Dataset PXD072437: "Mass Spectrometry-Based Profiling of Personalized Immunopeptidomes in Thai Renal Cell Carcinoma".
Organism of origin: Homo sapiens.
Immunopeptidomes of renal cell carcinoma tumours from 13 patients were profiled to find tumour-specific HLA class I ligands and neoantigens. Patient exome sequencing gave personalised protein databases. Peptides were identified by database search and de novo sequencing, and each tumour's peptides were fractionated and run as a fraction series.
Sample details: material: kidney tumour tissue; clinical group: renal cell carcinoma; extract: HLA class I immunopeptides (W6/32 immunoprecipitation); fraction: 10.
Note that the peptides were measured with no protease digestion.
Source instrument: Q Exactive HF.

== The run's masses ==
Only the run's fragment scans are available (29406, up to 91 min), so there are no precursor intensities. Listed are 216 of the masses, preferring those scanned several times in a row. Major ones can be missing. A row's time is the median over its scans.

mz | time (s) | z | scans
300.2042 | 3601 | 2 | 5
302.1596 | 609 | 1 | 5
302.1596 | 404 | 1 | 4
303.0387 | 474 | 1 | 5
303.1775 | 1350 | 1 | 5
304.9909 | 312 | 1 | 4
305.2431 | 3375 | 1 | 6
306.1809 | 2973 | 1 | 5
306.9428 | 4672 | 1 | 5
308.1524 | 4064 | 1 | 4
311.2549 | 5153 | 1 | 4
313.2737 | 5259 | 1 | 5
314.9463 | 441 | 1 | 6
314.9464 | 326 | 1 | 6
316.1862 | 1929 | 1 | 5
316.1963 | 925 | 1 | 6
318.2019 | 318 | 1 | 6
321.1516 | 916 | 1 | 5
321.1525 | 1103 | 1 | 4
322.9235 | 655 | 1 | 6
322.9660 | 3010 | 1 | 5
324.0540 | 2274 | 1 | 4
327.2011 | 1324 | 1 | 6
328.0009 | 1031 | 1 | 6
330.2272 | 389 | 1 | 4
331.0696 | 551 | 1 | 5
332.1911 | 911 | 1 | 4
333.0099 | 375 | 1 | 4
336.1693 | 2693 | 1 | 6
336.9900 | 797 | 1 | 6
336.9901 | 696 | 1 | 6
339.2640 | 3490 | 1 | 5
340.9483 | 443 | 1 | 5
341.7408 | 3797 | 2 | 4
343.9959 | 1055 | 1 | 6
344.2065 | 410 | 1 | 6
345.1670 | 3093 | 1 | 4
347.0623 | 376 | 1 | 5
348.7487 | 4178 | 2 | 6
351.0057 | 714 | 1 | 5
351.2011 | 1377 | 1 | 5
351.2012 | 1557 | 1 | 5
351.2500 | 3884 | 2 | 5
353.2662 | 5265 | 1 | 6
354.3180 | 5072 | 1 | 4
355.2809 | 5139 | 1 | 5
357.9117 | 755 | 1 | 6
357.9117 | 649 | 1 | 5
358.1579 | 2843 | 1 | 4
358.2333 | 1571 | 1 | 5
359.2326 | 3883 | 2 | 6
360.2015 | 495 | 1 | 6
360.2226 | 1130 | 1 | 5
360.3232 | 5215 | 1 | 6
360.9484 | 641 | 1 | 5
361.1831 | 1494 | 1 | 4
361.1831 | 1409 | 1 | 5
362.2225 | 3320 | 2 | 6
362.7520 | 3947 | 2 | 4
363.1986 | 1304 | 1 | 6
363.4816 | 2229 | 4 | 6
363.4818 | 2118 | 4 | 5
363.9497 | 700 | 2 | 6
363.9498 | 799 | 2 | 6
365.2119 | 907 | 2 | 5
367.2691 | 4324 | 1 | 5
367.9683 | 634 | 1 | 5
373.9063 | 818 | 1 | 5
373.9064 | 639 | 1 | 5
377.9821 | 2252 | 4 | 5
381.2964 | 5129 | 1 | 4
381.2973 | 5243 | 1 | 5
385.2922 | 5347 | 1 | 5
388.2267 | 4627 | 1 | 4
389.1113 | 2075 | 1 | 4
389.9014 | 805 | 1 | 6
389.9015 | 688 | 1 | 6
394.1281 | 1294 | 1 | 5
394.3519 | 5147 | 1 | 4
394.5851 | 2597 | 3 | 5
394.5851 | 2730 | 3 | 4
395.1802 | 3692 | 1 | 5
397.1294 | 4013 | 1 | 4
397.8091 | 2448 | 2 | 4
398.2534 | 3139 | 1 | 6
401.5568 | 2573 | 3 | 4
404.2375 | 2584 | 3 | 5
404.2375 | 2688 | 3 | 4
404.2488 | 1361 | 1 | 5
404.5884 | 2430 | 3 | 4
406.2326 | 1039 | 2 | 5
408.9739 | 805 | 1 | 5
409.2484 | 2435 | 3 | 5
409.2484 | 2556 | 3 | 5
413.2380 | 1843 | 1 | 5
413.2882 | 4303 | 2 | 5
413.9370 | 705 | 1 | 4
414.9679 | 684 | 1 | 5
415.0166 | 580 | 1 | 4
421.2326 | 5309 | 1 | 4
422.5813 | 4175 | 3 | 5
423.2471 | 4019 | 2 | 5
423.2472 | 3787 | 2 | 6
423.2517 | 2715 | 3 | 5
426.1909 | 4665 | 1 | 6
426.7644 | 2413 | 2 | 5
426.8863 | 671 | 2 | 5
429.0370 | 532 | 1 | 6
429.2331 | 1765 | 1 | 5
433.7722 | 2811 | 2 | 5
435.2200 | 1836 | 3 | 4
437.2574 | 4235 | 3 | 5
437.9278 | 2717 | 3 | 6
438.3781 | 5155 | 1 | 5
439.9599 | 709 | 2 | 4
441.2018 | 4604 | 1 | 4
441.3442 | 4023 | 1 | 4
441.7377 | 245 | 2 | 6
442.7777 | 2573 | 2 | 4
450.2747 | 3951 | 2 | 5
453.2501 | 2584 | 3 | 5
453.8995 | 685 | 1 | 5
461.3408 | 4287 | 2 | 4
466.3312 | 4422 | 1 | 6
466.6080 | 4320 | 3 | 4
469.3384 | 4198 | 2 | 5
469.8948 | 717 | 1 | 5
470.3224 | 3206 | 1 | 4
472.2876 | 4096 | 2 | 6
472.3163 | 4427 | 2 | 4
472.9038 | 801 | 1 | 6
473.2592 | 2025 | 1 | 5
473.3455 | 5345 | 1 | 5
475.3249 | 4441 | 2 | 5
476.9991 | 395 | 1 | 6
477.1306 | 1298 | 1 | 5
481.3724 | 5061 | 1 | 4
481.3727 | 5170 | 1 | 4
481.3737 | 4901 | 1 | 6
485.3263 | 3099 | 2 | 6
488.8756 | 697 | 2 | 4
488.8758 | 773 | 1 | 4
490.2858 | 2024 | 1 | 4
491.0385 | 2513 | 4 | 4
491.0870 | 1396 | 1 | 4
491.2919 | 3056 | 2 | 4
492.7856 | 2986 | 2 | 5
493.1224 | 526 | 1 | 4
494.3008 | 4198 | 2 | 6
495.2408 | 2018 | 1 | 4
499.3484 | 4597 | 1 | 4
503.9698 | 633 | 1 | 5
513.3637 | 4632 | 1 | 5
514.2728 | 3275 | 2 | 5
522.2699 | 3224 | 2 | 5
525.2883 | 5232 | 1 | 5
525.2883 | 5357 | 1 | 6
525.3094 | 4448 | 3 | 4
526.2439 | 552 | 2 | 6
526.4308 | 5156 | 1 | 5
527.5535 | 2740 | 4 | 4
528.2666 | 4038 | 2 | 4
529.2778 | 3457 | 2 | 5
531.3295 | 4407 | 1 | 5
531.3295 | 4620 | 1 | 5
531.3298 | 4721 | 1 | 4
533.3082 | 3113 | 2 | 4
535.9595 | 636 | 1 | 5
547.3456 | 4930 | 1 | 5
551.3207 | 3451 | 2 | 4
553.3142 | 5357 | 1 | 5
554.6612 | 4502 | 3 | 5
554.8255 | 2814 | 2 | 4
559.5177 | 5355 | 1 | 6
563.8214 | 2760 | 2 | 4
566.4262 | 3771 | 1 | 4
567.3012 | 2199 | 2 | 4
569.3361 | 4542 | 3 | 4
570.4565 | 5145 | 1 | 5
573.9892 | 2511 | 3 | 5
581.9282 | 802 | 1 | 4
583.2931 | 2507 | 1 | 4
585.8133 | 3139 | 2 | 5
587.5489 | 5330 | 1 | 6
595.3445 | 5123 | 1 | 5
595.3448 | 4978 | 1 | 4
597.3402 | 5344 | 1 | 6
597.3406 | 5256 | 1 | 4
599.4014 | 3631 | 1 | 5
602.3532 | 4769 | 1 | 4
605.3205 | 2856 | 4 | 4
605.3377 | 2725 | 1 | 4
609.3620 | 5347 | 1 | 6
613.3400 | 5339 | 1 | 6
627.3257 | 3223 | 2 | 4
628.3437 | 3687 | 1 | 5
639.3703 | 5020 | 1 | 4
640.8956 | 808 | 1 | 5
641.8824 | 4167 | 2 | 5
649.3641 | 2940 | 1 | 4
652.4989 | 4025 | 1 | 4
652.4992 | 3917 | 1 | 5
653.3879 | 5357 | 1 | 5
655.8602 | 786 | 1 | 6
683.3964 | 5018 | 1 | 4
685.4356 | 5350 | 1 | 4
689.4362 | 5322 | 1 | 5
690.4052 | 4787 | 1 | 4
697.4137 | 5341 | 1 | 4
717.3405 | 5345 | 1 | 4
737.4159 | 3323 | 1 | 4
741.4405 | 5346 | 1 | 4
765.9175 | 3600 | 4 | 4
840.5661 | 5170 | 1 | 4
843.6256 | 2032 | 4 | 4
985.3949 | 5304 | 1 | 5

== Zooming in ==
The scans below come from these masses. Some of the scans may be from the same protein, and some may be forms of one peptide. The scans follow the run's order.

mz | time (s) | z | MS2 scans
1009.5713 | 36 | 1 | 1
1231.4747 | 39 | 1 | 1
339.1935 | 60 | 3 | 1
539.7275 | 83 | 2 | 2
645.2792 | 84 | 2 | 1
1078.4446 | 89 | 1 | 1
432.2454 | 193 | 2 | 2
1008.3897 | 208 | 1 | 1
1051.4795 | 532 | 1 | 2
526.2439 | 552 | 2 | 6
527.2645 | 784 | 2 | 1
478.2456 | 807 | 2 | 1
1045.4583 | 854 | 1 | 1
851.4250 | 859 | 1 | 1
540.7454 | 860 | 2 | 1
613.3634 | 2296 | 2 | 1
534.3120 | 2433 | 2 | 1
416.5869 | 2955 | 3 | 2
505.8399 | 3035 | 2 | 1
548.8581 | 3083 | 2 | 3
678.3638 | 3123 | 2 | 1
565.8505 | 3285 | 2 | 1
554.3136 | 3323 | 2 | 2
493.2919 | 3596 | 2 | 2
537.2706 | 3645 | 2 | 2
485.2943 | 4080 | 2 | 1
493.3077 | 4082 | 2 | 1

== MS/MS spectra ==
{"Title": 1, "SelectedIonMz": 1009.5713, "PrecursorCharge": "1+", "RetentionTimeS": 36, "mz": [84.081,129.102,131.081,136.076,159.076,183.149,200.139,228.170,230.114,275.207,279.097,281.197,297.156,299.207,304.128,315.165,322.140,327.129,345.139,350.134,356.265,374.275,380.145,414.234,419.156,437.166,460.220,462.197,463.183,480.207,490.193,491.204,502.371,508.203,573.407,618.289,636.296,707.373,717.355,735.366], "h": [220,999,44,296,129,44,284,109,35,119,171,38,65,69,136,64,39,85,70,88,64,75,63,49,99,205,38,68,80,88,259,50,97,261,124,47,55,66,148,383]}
Best match: GTYDAKVKK
Match confidence: near certain, 99%
Peaks accounted for: y1-H2O at 129.102; b7 at 735.366; imm(Y) at 136.076; int AK at 200.139; b5 at 508.203; b5-H2O at 490.193; imm(K-NH3) at 84.081; b4 at 437.166; int YD at 279.097; b7-H2O at 717.355; b2 at 159.076; y5 at 573.407; y2 at 275.207; int KV at 228.170; b4-H2O at 419.156; y4 at 502.371; int YDA at 350.134; a5 at 480.207; y3 at 374.275; int AKV at 299.207; a7 at 707.373; int DAK at 315.165; y3-H2O at 356.265; int TYD at 380.145; b6 at 636.296; int DAKV at 414.234; b6-H2O at 618.289; a2 at 131.081; b3 at 322.140

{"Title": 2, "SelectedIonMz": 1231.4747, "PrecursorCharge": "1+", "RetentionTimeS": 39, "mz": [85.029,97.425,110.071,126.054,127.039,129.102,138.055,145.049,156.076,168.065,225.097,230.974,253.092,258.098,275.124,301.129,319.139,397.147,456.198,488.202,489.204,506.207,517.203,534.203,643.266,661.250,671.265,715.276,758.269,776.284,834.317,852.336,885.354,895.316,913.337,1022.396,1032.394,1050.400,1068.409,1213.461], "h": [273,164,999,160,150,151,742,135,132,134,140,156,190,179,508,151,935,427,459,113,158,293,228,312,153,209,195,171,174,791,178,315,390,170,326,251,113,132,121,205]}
Best match: YTDHGSDHHY
Match confidence: near certain, 99%
Peaks accounted for: imm(H) at 110.071; y2 at 319.139; b7 at 776.284; int HH at 275.124; y3 at 456.198; int DHGS at 397.147; b8 at 913.337; y7 at 852.336; b4 at 517.203; b6 at 661.250; prec-H2O at 1213.461; int DH at 253.092; y7-H2O at 834.317; b7-H2O at 758.269; y6 at 715.276; a4 at 489.204; y2-H2O at 301.129; int DH-CO at 225.097; b9 at 1050.400; y9 at 1068.409; b9-H2O at 1032.394

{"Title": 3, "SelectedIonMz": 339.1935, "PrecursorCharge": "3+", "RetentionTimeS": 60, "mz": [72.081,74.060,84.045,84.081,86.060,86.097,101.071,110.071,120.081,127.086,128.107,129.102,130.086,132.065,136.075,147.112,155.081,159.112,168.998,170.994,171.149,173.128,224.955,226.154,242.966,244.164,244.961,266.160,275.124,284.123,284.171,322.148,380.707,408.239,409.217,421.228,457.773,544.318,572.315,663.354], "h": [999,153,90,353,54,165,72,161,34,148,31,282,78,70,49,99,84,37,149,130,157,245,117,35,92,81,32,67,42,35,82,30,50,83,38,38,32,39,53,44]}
Best match: VVGPELHHK
Match confidence: near certain, 99%
Peaks accounted for: imm(V) at 72.081; imm(K-NH3) at 84.081; y1-H2O at 129.102; imm(L/I) at 86.097; imm(H) at 110.071; a2 at 171.149; y1²⁺ at 74.060; int GP-CO at 127.086; y1 at 147.112; imm(E-H2O) at 84.045; int GP at 155.081; y2 at 284.171; y1-NH3 at 130.086; y2-H2O at 266.160; y6²⁺ at 380.707; y5 at 663.354; int HH at 275.124; y7²⁺ at 409.217; y3 at 421.228; int GPE at 284.123

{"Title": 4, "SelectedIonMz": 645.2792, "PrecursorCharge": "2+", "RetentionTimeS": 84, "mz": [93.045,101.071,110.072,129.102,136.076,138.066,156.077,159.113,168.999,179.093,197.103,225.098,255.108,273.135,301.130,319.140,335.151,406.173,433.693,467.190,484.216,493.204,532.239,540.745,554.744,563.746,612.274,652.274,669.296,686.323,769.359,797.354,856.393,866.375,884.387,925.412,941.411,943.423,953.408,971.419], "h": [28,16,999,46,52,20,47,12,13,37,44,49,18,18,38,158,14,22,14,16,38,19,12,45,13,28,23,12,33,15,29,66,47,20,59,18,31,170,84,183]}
Best match: [Gln->pyro-Glu]-QTDRQGQSSHY
Match confidence: near certain, 99%
Peaks accounted for: imm(H) at 110.072; b9 at 971.419; a9 at 943.423; y2 at 319.140; b9-H2O at 953.408; b7 at 797.354; b8 at 884.387; imm(Y) at 136.076; int SH at 225.098; a8 at 856.393; int SH-CO at 197.103; b4 at 484.216; y2-H2O at 301.130; b6 at 669.296; a7 at 769.359; b5 at 612.274; y3 at 406.173; b8-H2O at 866.375; y4 at 493.204; imm(Q) at 101.071; b4-NH3 at 467.190; b6²⁺ at 335.151; b8-H2O²⁺ at 433.693; b10²⁺ at 554.744; b6-NH3 at 652.274

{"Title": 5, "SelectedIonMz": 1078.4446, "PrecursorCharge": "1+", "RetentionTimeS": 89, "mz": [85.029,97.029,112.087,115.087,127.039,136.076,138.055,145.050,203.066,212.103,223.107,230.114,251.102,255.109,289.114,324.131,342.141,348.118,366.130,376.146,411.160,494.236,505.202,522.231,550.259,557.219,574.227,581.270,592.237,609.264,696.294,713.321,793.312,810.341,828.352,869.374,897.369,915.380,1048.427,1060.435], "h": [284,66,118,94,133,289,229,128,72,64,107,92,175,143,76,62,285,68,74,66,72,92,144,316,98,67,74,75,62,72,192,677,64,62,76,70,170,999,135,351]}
Best match: YSDRSSGGSY
Match confidence: near certain, 99%
Peaks accounted for: y9 at 915.380; y7 at 713.321; prec-H2O at 1060.435; b4 at 522.231; imm(Y) at 136.076; b6 at 696.294; b2 at 251.102; b9 at 897.369; imm(R-NH3) at 112.087; a2 at 223.107; a4 at 494.236; y8 at 828.352; int SSGG at 289.114; a5 at 581.270; b3 at 366.130; int SD at 203.066; b5 at 609.264; a9 at 869.374; y6 at 557.219; b8-NH3 at 793.312; b5-NH3 at 592.237; b8 at 810.341

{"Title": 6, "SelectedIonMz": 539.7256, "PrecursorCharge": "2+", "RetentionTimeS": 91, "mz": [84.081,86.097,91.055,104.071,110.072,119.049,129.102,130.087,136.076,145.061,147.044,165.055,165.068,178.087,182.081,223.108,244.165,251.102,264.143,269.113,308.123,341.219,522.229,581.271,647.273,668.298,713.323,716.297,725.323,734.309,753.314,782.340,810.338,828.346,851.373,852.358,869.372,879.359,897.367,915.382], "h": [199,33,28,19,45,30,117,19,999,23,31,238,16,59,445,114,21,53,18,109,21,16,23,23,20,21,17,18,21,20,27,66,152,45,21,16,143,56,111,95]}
Same neutral mass as scan 5, at another charge and at about the same time. Shared peaks include that scan's b2, b4, b8, b9, y7, y8 and y9.
Best match: YSDRSSGGSY
Match confidence: near certain, 99%
Peaks accounted for: imm(Y) at 136.076; y1 at 182.081; b8 at 810.338; a9 at 869.372; a2 at 223.108; b9 at 897.367; y2 at 269.113; y9 at 915.382; a8 at 782.340; b9-H2O at 879.359; b2 at 251.102; y8 at 828.346; b7 at 753.314; b4 at 522.229; int SG at 145.061; a7 at 725.323; y3-H2O at 308.123; y7 at 713.323

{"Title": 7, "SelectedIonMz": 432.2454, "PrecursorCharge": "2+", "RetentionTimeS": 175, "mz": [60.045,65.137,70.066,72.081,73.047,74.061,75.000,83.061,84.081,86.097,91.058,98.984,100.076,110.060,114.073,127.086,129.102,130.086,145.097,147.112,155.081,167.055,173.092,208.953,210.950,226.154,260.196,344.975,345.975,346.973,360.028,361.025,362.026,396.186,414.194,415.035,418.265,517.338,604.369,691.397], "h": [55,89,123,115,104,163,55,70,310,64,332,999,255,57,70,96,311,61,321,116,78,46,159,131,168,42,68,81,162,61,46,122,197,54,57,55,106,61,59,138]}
Best match: ATSSVSALK
Match confidence: near certain, 99%
Peaks accounted for: a2 at 145.097; y1-H2O at 129.102; imm(K-NH3) at 84.081; imm(T) at 74.061; b2 at 173.092; y7 at 691.397; y1 at 147.112; imm(V) at 72.081; y4 at 418.265; b2-H2O at 155.081; y2 at 260.196; imm(L/I) at 86.097; y1-NH3 at 130.086; y5 at 517.338; y6 at 604.369; imm(S) at 60.045

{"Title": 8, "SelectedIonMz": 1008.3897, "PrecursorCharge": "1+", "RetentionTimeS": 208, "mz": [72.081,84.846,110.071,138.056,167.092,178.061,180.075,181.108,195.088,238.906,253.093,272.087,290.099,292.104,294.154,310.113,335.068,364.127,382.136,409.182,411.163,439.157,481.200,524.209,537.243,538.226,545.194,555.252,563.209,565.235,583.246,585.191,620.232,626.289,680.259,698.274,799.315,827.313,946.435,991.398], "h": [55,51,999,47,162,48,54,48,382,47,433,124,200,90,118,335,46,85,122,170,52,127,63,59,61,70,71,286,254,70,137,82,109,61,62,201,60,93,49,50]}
Best match: SSDVGHDEY
Match confidence: near certain, 99%
Peaks accounted for: imm(H) at 110.071; int GHD at 310.113; a6 at 555.252; y4 at 563.209; b7 at 698.274; b3 at 290.099; int DVGH at 409.182; b6 at 583.246; int GHDE at 439.157; int HDE at 382.136; int VGH at 294.154; y5 at 620.232; b8 at 827.313; int HDE-H2O at 364.127; y4-H2O at 545.194; b6-H2O at 565.235; b7-H2O at 680.259; imm(V) at 72.081

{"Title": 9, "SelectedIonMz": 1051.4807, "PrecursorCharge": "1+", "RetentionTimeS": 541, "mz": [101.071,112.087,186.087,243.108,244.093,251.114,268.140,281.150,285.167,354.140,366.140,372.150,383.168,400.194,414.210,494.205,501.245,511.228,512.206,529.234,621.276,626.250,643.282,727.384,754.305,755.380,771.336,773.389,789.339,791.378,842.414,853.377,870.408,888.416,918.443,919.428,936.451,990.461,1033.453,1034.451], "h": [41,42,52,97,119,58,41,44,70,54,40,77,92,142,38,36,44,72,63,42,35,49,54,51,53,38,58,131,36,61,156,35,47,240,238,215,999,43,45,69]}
Best match: DQREGGQVY
Match confidence: near certain, 99%
Peaks accounted for: y8 at 936.451; y8-H2O at 918.443; y8-NH3 at 919.428; a8 at 842.414; b3 at 400.194; b2 at 244.093; int GGQ at 243.108; int EGGQ at 372.150; b4-H2O at 511.228; int QR at 285.167; prec-NH3 at 1034.451; b4-NH3 at 512.206; y7-NH3 at 791.378; b7 at 771.336; b6 at 643.282; b7-NH3 at 754.305; int GQ at 186.087; b6-NH3 at 626.250; b8 at 870.408; a4 at 501.245; y2 at 281.150; imm(R-NH3) at 112.087; b4 at 529.234; imm(Q) at 101.071; int QRE at 414.210; b8-NH3 at 853.377

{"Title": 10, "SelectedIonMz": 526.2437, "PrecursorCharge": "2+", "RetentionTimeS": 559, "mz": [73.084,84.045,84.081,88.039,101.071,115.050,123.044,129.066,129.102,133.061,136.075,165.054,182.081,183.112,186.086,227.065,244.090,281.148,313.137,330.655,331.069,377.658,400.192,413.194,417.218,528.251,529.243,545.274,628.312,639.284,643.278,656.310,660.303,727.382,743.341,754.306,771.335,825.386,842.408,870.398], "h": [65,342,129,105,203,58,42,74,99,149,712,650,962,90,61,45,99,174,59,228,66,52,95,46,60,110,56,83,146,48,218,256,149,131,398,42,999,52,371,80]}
The same neutral mass as scan 9, in a different charge state and at about the same time. Shared peaks include scan 9's b2, b3, b6, b7, b8 and y2.
Best match: DQREGGQVY
Match confidence: near certain, 98%
Peaks accounted for: b7 at 771.335; y1 at 182.081; imm(Y) at 136.075; a7 at 743.341; a8 at 842.408; imm(E-H2O) at 84.045; b6 at 643.278; imm(Q) at 101.071; y2 at 281.148; a1 at 88.039; b2 at 244.090; b3 at 400.192; b8 at 870.398; int GQ at 186.086; b6-H2O²⁺ at 313.137; int GG at 115.050; b7-NH3²⁺ at 377.658; b2-NH3 at 227.065; b7-NH3 at 754.306

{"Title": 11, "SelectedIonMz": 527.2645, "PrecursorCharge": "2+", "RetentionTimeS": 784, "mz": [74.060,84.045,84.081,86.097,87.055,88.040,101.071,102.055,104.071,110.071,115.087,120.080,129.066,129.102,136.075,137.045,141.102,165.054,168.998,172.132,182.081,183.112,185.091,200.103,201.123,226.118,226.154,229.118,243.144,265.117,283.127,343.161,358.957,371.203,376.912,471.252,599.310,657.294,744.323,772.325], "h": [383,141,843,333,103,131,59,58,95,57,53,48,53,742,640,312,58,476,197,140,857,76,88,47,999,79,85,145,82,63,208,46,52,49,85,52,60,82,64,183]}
Best match: DLNKQATTY
Match confidence: near certain, 99%
Peaks accounted for: a2 at 201.123; y1 at 182.081; imm(K-NH3) at 84.081; imm(Y) at 136.075; imm(T) at 74.060; imm(L/I) at 86.097; y2 at 283.127; b2 at 229.118; imm(Q-NH3) at 84.045; a1 at 88.040; imm(N) at 87.055; int NK at 243.144; y2-H2O at 265.117; b5 at 599.310; imm(Q) at 101.071; b4 at 471.252; int NKQ at 371.203; int QA at 200.103; b3 at 343.161

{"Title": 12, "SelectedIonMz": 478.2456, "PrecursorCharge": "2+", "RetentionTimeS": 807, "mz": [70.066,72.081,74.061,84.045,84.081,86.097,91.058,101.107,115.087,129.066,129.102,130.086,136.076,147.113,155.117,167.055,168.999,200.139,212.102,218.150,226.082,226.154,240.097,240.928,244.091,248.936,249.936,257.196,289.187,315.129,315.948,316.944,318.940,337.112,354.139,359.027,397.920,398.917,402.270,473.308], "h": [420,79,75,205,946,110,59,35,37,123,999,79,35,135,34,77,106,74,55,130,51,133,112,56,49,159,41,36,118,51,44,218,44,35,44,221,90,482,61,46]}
Best match: [Gln->pyro-Glu]-QQNEALAAK
Match confidence: near certain, 99%
Peaks accounted for: y1-H2O at 129.102; imm(K-NH3) at 84.081; a1 at 84.045; y1 at 147.113; y2 at 218.150; y3 at 289.187; b2 at 240.097; imm(L/I) at 86.097; y1-NH3 at 130.086; y2-H2O at 200.139; y4 at 402.270; a2 at 212.102; y5 at 473.308; b3 at 354.139; b3-NH3 at 337.112; imm(K) at 101.107

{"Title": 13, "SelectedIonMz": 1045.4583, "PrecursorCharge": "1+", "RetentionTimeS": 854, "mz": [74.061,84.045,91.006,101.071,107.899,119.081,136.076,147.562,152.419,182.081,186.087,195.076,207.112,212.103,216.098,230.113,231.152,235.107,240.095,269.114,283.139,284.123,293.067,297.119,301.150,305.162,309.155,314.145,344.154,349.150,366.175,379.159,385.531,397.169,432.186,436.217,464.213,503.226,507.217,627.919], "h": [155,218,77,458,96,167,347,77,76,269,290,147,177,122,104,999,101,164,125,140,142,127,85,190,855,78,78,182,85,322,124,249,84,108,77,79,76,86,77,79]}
Best match: TQAYGQQSY
Match confidence: near certain, 99%
Peaks accounted for: b2 at 230.113; b3 at 301.150; imm(Q) at 101.071; imm(Y) at 136.076; int YGQ at 349.150; int GQ at 186.087; y1 at 182.081; y3-H2O at 379.159; imm(Q-NH3) at 84.045; int GQQ at 314.145; int AY-CO at 207.112; int AY at 235.107; a1 at 74.061; y2 at 269.114; y3 at 397.169; int QS at 216.098; b5-H2O at 503.226; int QQS at 344.154; a4 at 436.217; y4-H2O at 507.217; b4 at 464.213

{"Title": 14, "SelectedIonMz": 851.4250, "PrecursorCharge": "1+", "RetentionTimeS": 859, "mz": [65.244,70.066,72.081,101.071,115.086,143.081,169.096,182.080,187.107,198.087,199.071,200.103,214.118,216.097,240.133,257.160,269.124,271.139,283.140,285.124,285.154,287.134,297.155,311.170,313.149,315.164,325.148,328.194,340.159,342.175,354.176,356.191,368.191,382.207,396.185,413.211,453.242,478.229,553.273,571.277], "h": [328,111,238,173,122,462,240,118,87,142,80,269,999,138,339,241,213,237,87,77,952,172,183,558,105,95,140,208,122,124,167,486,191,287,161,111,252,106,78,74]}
Best match: AAAAAQSVY
Match confidence: near certain, 99%
Peaks accounted for: b3 at 214.118; b4 at 285.154; b5 at 356.191; b2 at 143.081; a4 at 257.160; imm(V) at 72.081; int AAQ at 271.139; int AQS-H2O at 269.124; a5 at 328.194; int QSV-H2O at 297.155; imm(Q) at 101.071; int AQS at 287.134; int AAAQ at 342.175; a2 at 115.086; y1 at 182.080; y4-H2O at 478.229; int QSV at 315.164; b7-H2O at 553.273; b7 at 571.277

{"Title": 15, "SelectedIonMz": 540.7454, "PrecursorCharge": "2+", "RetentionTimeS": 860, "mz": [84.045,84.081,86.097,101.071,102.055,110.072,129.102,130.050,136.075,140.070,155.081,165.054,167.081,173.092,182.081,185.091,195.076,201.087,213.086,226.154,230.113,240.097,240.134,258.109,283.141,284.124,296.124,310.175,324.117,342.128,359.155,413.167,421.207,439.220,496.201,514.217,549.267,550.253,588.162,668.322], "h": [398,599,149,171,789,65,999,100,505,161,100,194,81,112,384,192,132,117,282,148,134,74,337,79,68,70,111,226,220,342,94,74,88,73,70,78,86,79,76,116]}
Best match: [Gln->pyro-Glu]-QTEATQEKY
Match confidence: near certain, 99%
Peaks accounted for: imm(E) at 102.055; imm(K-NH3) at 84.081; imm(Y) at 136.075; a1 at 84.045; y1 at 182.081; b3 at 342.128; b2 at 213.086; y2 at 310.175; b3-H2O at 324.117; a2 at 185.091; imm(Q) at 101.071; int TQ at 230.113; b2-H2O at 195.076; int EA at 201.087; y5 at 668.322; int AT at 173.092; int AT-H2O at 155.081; int TQE at 359.155; y3-H2O at 421.207; y4-H2O at 549.267; y4-NH3 at 550.253; int QE at 258.109; b5 at 514.217; b4 at 413.167; int QE-H2O at 240.097; y3 at 439.220; b5-H2O at 496.201

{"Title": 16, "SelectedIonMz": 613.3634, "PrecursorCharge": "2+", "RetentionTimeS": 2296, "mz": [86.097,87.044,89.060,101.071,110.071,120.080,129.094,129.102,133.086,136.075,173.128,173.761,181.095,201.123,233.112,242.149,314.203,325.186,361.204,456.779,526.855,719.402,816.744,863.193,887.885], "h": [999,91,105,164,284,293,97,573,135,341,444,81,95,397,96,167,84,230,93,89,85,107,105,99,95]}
Best match: no reliable match

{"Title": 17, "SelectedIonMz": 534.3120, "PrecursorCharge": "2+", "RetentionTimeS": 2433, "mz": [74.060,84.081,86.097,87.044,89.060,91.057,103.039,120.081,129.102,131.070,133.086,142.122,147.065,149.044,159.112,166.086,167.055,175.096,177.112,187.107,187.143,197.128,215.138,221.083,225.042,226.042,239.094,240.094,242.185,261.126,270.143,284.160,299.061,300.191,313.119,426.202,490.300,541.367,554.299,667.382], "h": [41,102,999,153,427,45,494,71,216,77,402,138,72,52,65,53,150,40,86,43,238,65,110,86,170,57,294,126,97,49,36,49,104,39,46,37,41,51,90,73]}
Best match: ITSVIKLM[Oxidation]F
Match confidence: near certain, 99%
Peaks accounted for: imm(L/I) at 86.097; a2 at 187.143; b2 at 215.138; imm(K-NH3) at 84.081; y4 at 554.299; y5 at 667.382; imm(F) at 120.081; b2-H2O at 197.128; y1 at 166.086; b3-H2O at 284.160; y2 at 313.119; y4-CH4SO at 490.300; imm(T) at 74.060; int SVI at 300.191; y3 at 426.202

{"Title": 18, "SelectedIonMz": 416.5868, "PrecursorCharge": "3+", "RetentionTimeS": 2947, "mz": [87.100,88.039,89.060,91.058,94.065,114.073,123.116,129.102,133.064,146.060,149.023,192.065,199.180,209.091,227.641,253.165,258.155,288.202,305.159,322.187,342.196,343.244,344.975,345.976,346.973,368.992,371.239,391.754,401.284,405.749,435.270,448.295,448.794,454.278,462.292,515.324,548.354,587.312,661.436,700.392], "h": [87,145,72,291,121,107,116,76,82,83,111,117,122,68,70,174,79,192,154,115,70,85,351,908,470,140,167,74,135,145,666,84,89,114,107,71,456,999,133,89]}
Best match: RTLTDLLLRF
Match confidence: very likely, 95%
Peaks accounted for: b5 at 587.312; y3 at 435.270; y4 at 548.354; b3 at 371.239; y2-NH3 at 305.159; imm(D) at 88.039; y5 at 661.436; y2 at 322.187; b4-H2O at 454.278; b6 at 700.392; a3 at 343.244; b2 at 258.155; b4-H2O²⁺ at 227.641

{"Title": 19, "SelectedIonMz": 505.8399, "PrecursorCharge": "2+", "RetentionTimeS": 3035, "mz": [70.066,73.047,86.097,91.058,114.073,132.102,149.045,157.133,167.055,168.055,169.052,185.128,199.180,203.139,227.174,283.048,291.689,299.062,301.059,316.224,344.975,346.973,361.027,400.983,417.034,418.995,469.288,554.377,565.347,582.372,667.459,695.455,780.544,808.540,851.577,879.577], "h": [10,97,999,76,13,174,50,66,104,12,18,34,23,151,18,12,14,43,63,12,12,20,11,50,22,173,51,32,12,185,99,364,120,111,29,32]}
Best match: RQALLLLAL
Match confidence: very likely, 90%
Peaks accounted for: imm(L/I) at 86.097; b6 at 695.455; b5 at 582.372; y1 at 132.102; y2 at 203.139; a7 at 780.544; b7 at 808.540; a6 at 667.459; b4 at 469.288; y2-H2O at 185.128; a5 at 554.377; b8 at 879.577; a8 at 851.577; int LL-CO at 199.180; int LL at 227.174; b5²⁺ at 291.689; y3 at 316.224; b5-NH3 at 565.347

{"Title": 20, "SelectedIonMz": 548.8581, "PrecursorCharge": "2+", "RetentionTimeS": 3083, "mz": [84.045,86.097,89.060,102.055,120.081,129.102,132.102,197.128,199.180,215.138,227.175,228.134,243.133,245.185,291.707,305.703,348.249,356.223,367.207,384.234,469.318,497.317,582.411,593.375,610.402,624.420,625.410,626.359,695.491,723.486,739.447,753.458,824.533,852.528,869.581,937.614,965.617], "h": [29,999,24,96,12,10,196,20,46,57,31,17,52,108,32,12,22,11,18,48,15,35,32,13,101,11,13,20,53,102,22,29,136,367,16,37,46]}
Best match: VQRILLELL
Match confidence: near certain, 99%
Peaks accounted for: imm(L/I) at 86.097; b7 at 852.528; y1 at 132.102; a7 at 824.533; y2 at 245.185; b6 at 723.486; b5 at 610.402; imm(E) at 102.055; int LE-CO at 215.138; a6 at 695.491; int LE at 243.133; b3 at 384.234; b8 at 965.617; a8 at 937.614; b4 at 497.317; a5 at 582.411; y2-H2O at 227.175; imm(E-H2O) at 84.045; b3-NH3 at 367.207; b2 at 228.134; y7 at 869.581; b5-NH3 at 593.375; b5²⁺ at 305.703

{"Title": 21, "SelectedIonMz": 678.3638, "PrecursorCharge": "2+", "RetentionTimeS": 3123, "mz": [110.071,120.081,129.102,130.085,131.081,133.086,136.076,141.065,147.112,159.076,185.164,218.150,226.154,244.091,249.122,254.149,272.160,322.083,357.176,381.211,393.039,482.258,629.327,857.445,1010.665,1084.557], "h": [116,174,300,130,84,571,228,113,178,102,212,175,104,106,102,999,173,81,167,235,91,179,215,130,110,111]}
Best match: GTLVQDIFTYAK
Match confidence: near certain, 99%
Peaks accounted for: b3-H2O at 254.149; y1-H2O at 129.102; y3 at 381.211; imm(Y) at 136.076; y5 at 629.327; y4 at 482.258; y1 at 147.112; y2 at 218.150; imm(F) at 120.081; b3 at 272.160; int QDI at 357.176; y1-NH3 at 130.085; y7 at 857.445; b2-H2O at 141.065; y9 at 1084.557; int QD at 244.091; b2 at 159.076; int FT at 249.122; a2 at 131.081

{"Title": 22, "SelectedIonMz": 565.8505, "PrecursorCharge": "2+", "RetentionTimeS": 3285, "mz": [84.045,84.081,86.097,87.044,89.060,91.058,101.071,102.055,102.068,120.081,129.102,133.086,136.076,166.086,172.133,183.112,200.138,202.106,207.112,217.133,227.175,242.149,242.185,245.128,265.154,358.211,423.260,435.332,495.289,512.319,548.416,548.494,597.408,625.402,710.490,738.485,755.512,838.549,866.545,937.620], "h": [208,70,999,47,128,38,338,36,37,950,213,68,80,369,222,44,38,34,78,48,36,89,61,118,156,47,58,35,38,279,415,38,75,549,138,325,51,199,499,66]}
Best match: RIIEILQVF
Match confidence: near certain, 99%
Peaks accounted for: imm(L/I) at 86.097; imm(F) at 120.081; b5 at 625.402; b7 at 866.545; y1 at 166.086; imm(Q) at 101.071; b6 at 738.485; b4 at 512.319; imm(E-H2O) at 84.045; a7 at 838.549; y2 at 265.154; a6 at 710.490; int LQ at 242.149; a5 at 597.408; b4-NH3 at 495.289; int II at 227.175; imm(E) at 102.055

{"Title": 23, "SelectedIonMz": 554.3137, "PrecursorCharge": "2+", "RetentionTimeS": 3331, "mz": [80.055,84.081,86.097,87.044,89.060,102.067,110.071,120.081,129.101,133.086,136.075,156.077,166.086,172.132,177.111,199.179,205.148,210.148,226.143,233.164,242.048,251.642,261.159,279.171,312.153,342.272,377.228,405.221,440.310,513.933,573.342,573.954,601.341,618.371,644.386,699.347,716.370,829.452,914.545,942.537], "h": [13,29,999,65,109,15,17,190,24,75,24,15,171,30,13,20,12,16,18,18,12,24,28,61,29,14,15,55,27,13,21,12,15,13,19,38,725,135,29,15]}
Best match: RTFPVDILF
Match confidence: near certain, 99%
Peaks accounted for: imm(L/I) at 86.097; b6 at 716.370; imm(F) at 120.081; y1 at 166.086; b7 at 829.452; y2 at 279.171; b3 at 405.221; b6-NH3 at 699.347; int PVD at 312.153; a8 at 914.545; y2-H2O at 261.159; b4²⁺ at 251.642; b5 at 601.341; a3 at 377.228; b8 at 942.537

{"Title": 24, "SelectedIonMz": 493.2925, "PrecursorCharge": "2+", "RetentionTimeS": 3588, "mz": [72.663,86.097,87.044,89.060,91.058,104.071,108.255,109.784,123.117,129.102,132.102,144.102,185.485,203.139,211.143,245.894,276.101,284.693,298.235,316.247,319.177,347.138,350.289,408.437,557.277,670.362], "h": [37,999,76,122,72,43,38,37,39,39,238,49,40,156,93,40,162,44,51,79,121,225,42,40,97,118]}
Best match: M[Oxidation]QAPLLIAL
Match confidence: near certain, 98%
Peaks accounted for: imm(L/I) at 86.097; y1 at 132.102; b3 at 347.138; b2 at 276.101; y2 at 203.139; b6 at 670.362; b5 at 557.277; int PL at 211.143

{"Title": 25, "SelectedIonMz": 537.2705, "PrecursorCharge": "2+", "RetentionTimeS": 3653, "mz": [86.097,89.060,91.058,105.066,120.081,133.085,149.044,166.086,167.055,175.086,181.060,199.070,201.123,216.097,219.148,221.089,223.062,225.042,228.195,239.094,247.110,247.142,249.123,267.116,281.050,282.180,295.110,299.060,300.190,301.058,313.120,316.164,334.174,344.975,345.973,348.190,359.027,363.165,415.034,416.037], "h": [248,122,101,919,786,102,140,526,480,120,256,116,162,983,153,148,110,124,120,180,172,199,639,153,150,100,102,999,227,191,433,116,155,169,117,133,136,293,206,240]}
Best match: SQFVSLVM[Oxidation]F
Match confidence: likely, 65%
Peaks accounted for: b2 at 216.097; imm(F) at 120.081; y2-CH4SO at 249.123; y1 at 166.086; y2 at 313.120; b3 at 363.165; imm(L/I) at 86.097; int VSL at 300.190; int FVS at 334.174; y3-CH4SO at 348.190; int FVS-H2O at 316.164; b2-NH3 at 199.070; y2-H2O at 295.110; int VSL-H2O at 282.180

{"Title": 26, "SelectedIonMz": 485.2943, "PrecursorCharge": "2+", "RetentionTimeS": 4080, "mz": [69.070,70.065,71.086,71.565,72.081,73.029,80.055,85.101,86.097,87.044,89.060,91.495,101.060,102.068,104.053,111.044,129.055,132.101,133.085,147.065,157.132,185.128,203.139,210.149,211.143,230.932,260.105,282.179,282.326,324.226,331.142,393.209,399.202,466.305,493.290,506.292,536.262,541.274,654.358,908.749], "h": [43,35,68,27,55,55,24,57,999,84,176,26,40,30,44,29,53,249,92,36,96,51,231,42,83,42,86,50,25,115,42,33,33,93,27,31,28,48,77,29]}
Relative to scan 24, this peptide measures about 16.00 Da lighter. The peaks in common include scan 24's y1 and y2. Shifted by that mass: scan 24's b2 to 260.105, b3 to 331.142, b5 to 541.274, b6 to 654.358.
Best match: MQAPLLIAL
Match confidence: near certain, 99%
Peaks accounted for: imm(L/I) at 86.097; y1 at 132.101; y2 at 203.139; int PLL at 324.226; b2 at 260.105; int PL at 211.143; b6 at 654.358; y2-H2O at 185.128; int APL at 282.179; b5 at 541.274; imm(M) at 104.053; b3 at 331.142; imm(P) at 70.065

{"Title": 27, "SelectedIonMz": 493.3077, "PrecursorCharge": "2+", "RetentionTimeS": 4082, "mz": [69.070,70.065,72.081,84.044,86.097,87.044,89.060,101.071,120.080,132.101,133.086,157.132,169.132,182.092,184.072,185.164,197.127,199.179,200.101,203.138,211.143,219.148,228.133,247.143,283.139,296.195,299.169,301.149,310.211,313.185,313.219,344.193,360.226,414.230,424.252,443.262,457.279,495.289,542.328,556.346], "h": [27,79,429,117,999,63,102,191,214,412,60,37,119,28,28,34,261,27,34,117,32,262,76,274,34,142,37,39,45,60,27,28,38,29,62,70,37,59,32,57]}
Best match: FVIPVVQAL
Match confidence: near certain, 99%
Peaks accounted for: imm(L/I) at 86.097; imm(V) at 72.081; y1 at 132.101; b2 at 247.143; a2 at 219.148; int PV at 197.127; imm(F) at 120.080; imm(Q) at 101.071; int PVV at 296.195; int PV-CO at 169.132; imm(Q-NH3) at 84.044; y2 at 203.138; imm(P) at 70.065; int VQ at 228.133; int PVVQ at 424.252; y3-H2O at 313.185; int PVVQA at 495.289; b5 at 556.346; int VIP at 310.211; b3 at 360.226; b4 at 457.279; int VQA at 299.169; int QA at 200.101; int IP at 211.143

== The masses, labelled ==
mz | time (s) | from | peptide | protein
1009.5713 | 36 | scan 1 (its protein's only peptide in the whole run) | GTYDAKVKK | TPPP3 (rests on one peptide)
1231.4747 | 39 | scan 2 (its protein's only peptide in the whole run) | YTDHGSDHHY | RBM7 (rests on one peptide)
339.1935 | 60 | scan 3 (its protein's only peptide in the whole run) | VVGPELHHK | PLEC (rests on one peptide)
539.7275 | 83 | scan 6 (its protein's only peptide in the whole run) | YSDRSSGGSY | CIRBP (rests on one peptide)
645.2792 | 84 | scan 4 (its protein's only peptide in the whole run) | [Gln->pyro-Glu]-QTDRQGQSSHY | RPTN (rests on one peptide)
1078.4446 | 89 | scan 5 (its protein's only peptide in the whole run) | YSDRSSGGSY | CIRBP (rests on one peptide)
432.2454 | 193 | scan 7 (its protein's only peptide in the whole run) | ATSSVSALK | POLE (rests on one peptide)
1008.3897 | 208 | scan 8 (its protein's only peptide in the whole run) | SSDVGHDEY | SPTBN1 (rests on one peptide)
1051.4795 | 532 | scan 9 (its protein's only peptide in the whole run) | DQREGGQVY | PSMB9 (rests on one peptide)
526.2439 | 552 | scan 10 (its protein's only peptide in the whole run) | DQREGGQVY | PSMB9 (rests on one peptide)
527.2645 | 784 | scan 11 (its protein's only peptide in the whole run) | DLNKQATTY | CLASRP (rests on one peptide)
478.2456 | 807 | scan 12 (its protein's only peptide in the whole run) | [Gln->pyro-Glu]-QQNEALAAK | TIMM9 (rests on one peptide)
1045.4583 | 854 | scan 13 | TQAYGQQSY | EWSR1
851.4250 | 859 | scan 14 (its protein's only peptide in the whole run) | AAAAAQSVY | GPX1 (rests on one peptide)
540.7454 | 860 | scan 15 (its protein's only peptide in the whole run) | [Gln->pyro-Glu]-QTEATQEKY | OSBPL8 (rests on one peptide)
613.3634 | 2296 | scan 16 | unassigned | -
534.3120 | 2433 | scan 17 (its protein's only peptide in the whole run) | ITSVIKLM[Oxidation]F | SCCPDH (rests on one peptide)
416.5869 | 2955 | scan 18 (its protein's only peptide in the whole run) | RTLTDLLLRF | WFS1 (rests on one peptide)
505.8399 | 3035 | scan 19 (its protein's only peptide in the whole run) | RQALLLLAL | TMED4 (rests on one peptide)
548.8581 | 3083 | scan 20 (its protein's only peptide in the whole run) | VQRILLELL | PSMC4 (rests on one peptide)
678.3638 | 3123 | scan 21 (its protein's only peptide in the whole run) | GTLVQDIFTYAK | SLC7A7 (rests on one peptide)
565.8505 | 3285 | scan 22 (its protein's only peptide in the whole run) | RIIEILQVF | SOS1 (or a close relative) (rests on one peptide)
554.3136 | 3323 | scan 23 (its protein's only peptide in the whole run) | RTFPVDILF | DHX38 (rests on one peptide)
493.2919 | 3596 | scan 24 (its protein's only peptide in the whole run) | M[Oxidation]QAPLLIAL | GM2A (rests on one peptide)
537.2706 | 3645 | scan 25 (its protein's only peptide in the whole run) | SQFVSLVM[Oxidation]F (uncertain) | GFPT1, if the peptide is right (rests on one peptide)
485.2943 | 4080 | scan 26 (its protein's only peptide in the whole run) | MQAPLLIAL | GM2A (rests on one peptide)
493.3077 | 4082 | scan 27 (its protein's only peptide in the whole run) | FVIPVVQAL | DDX51 (rests on one peptide)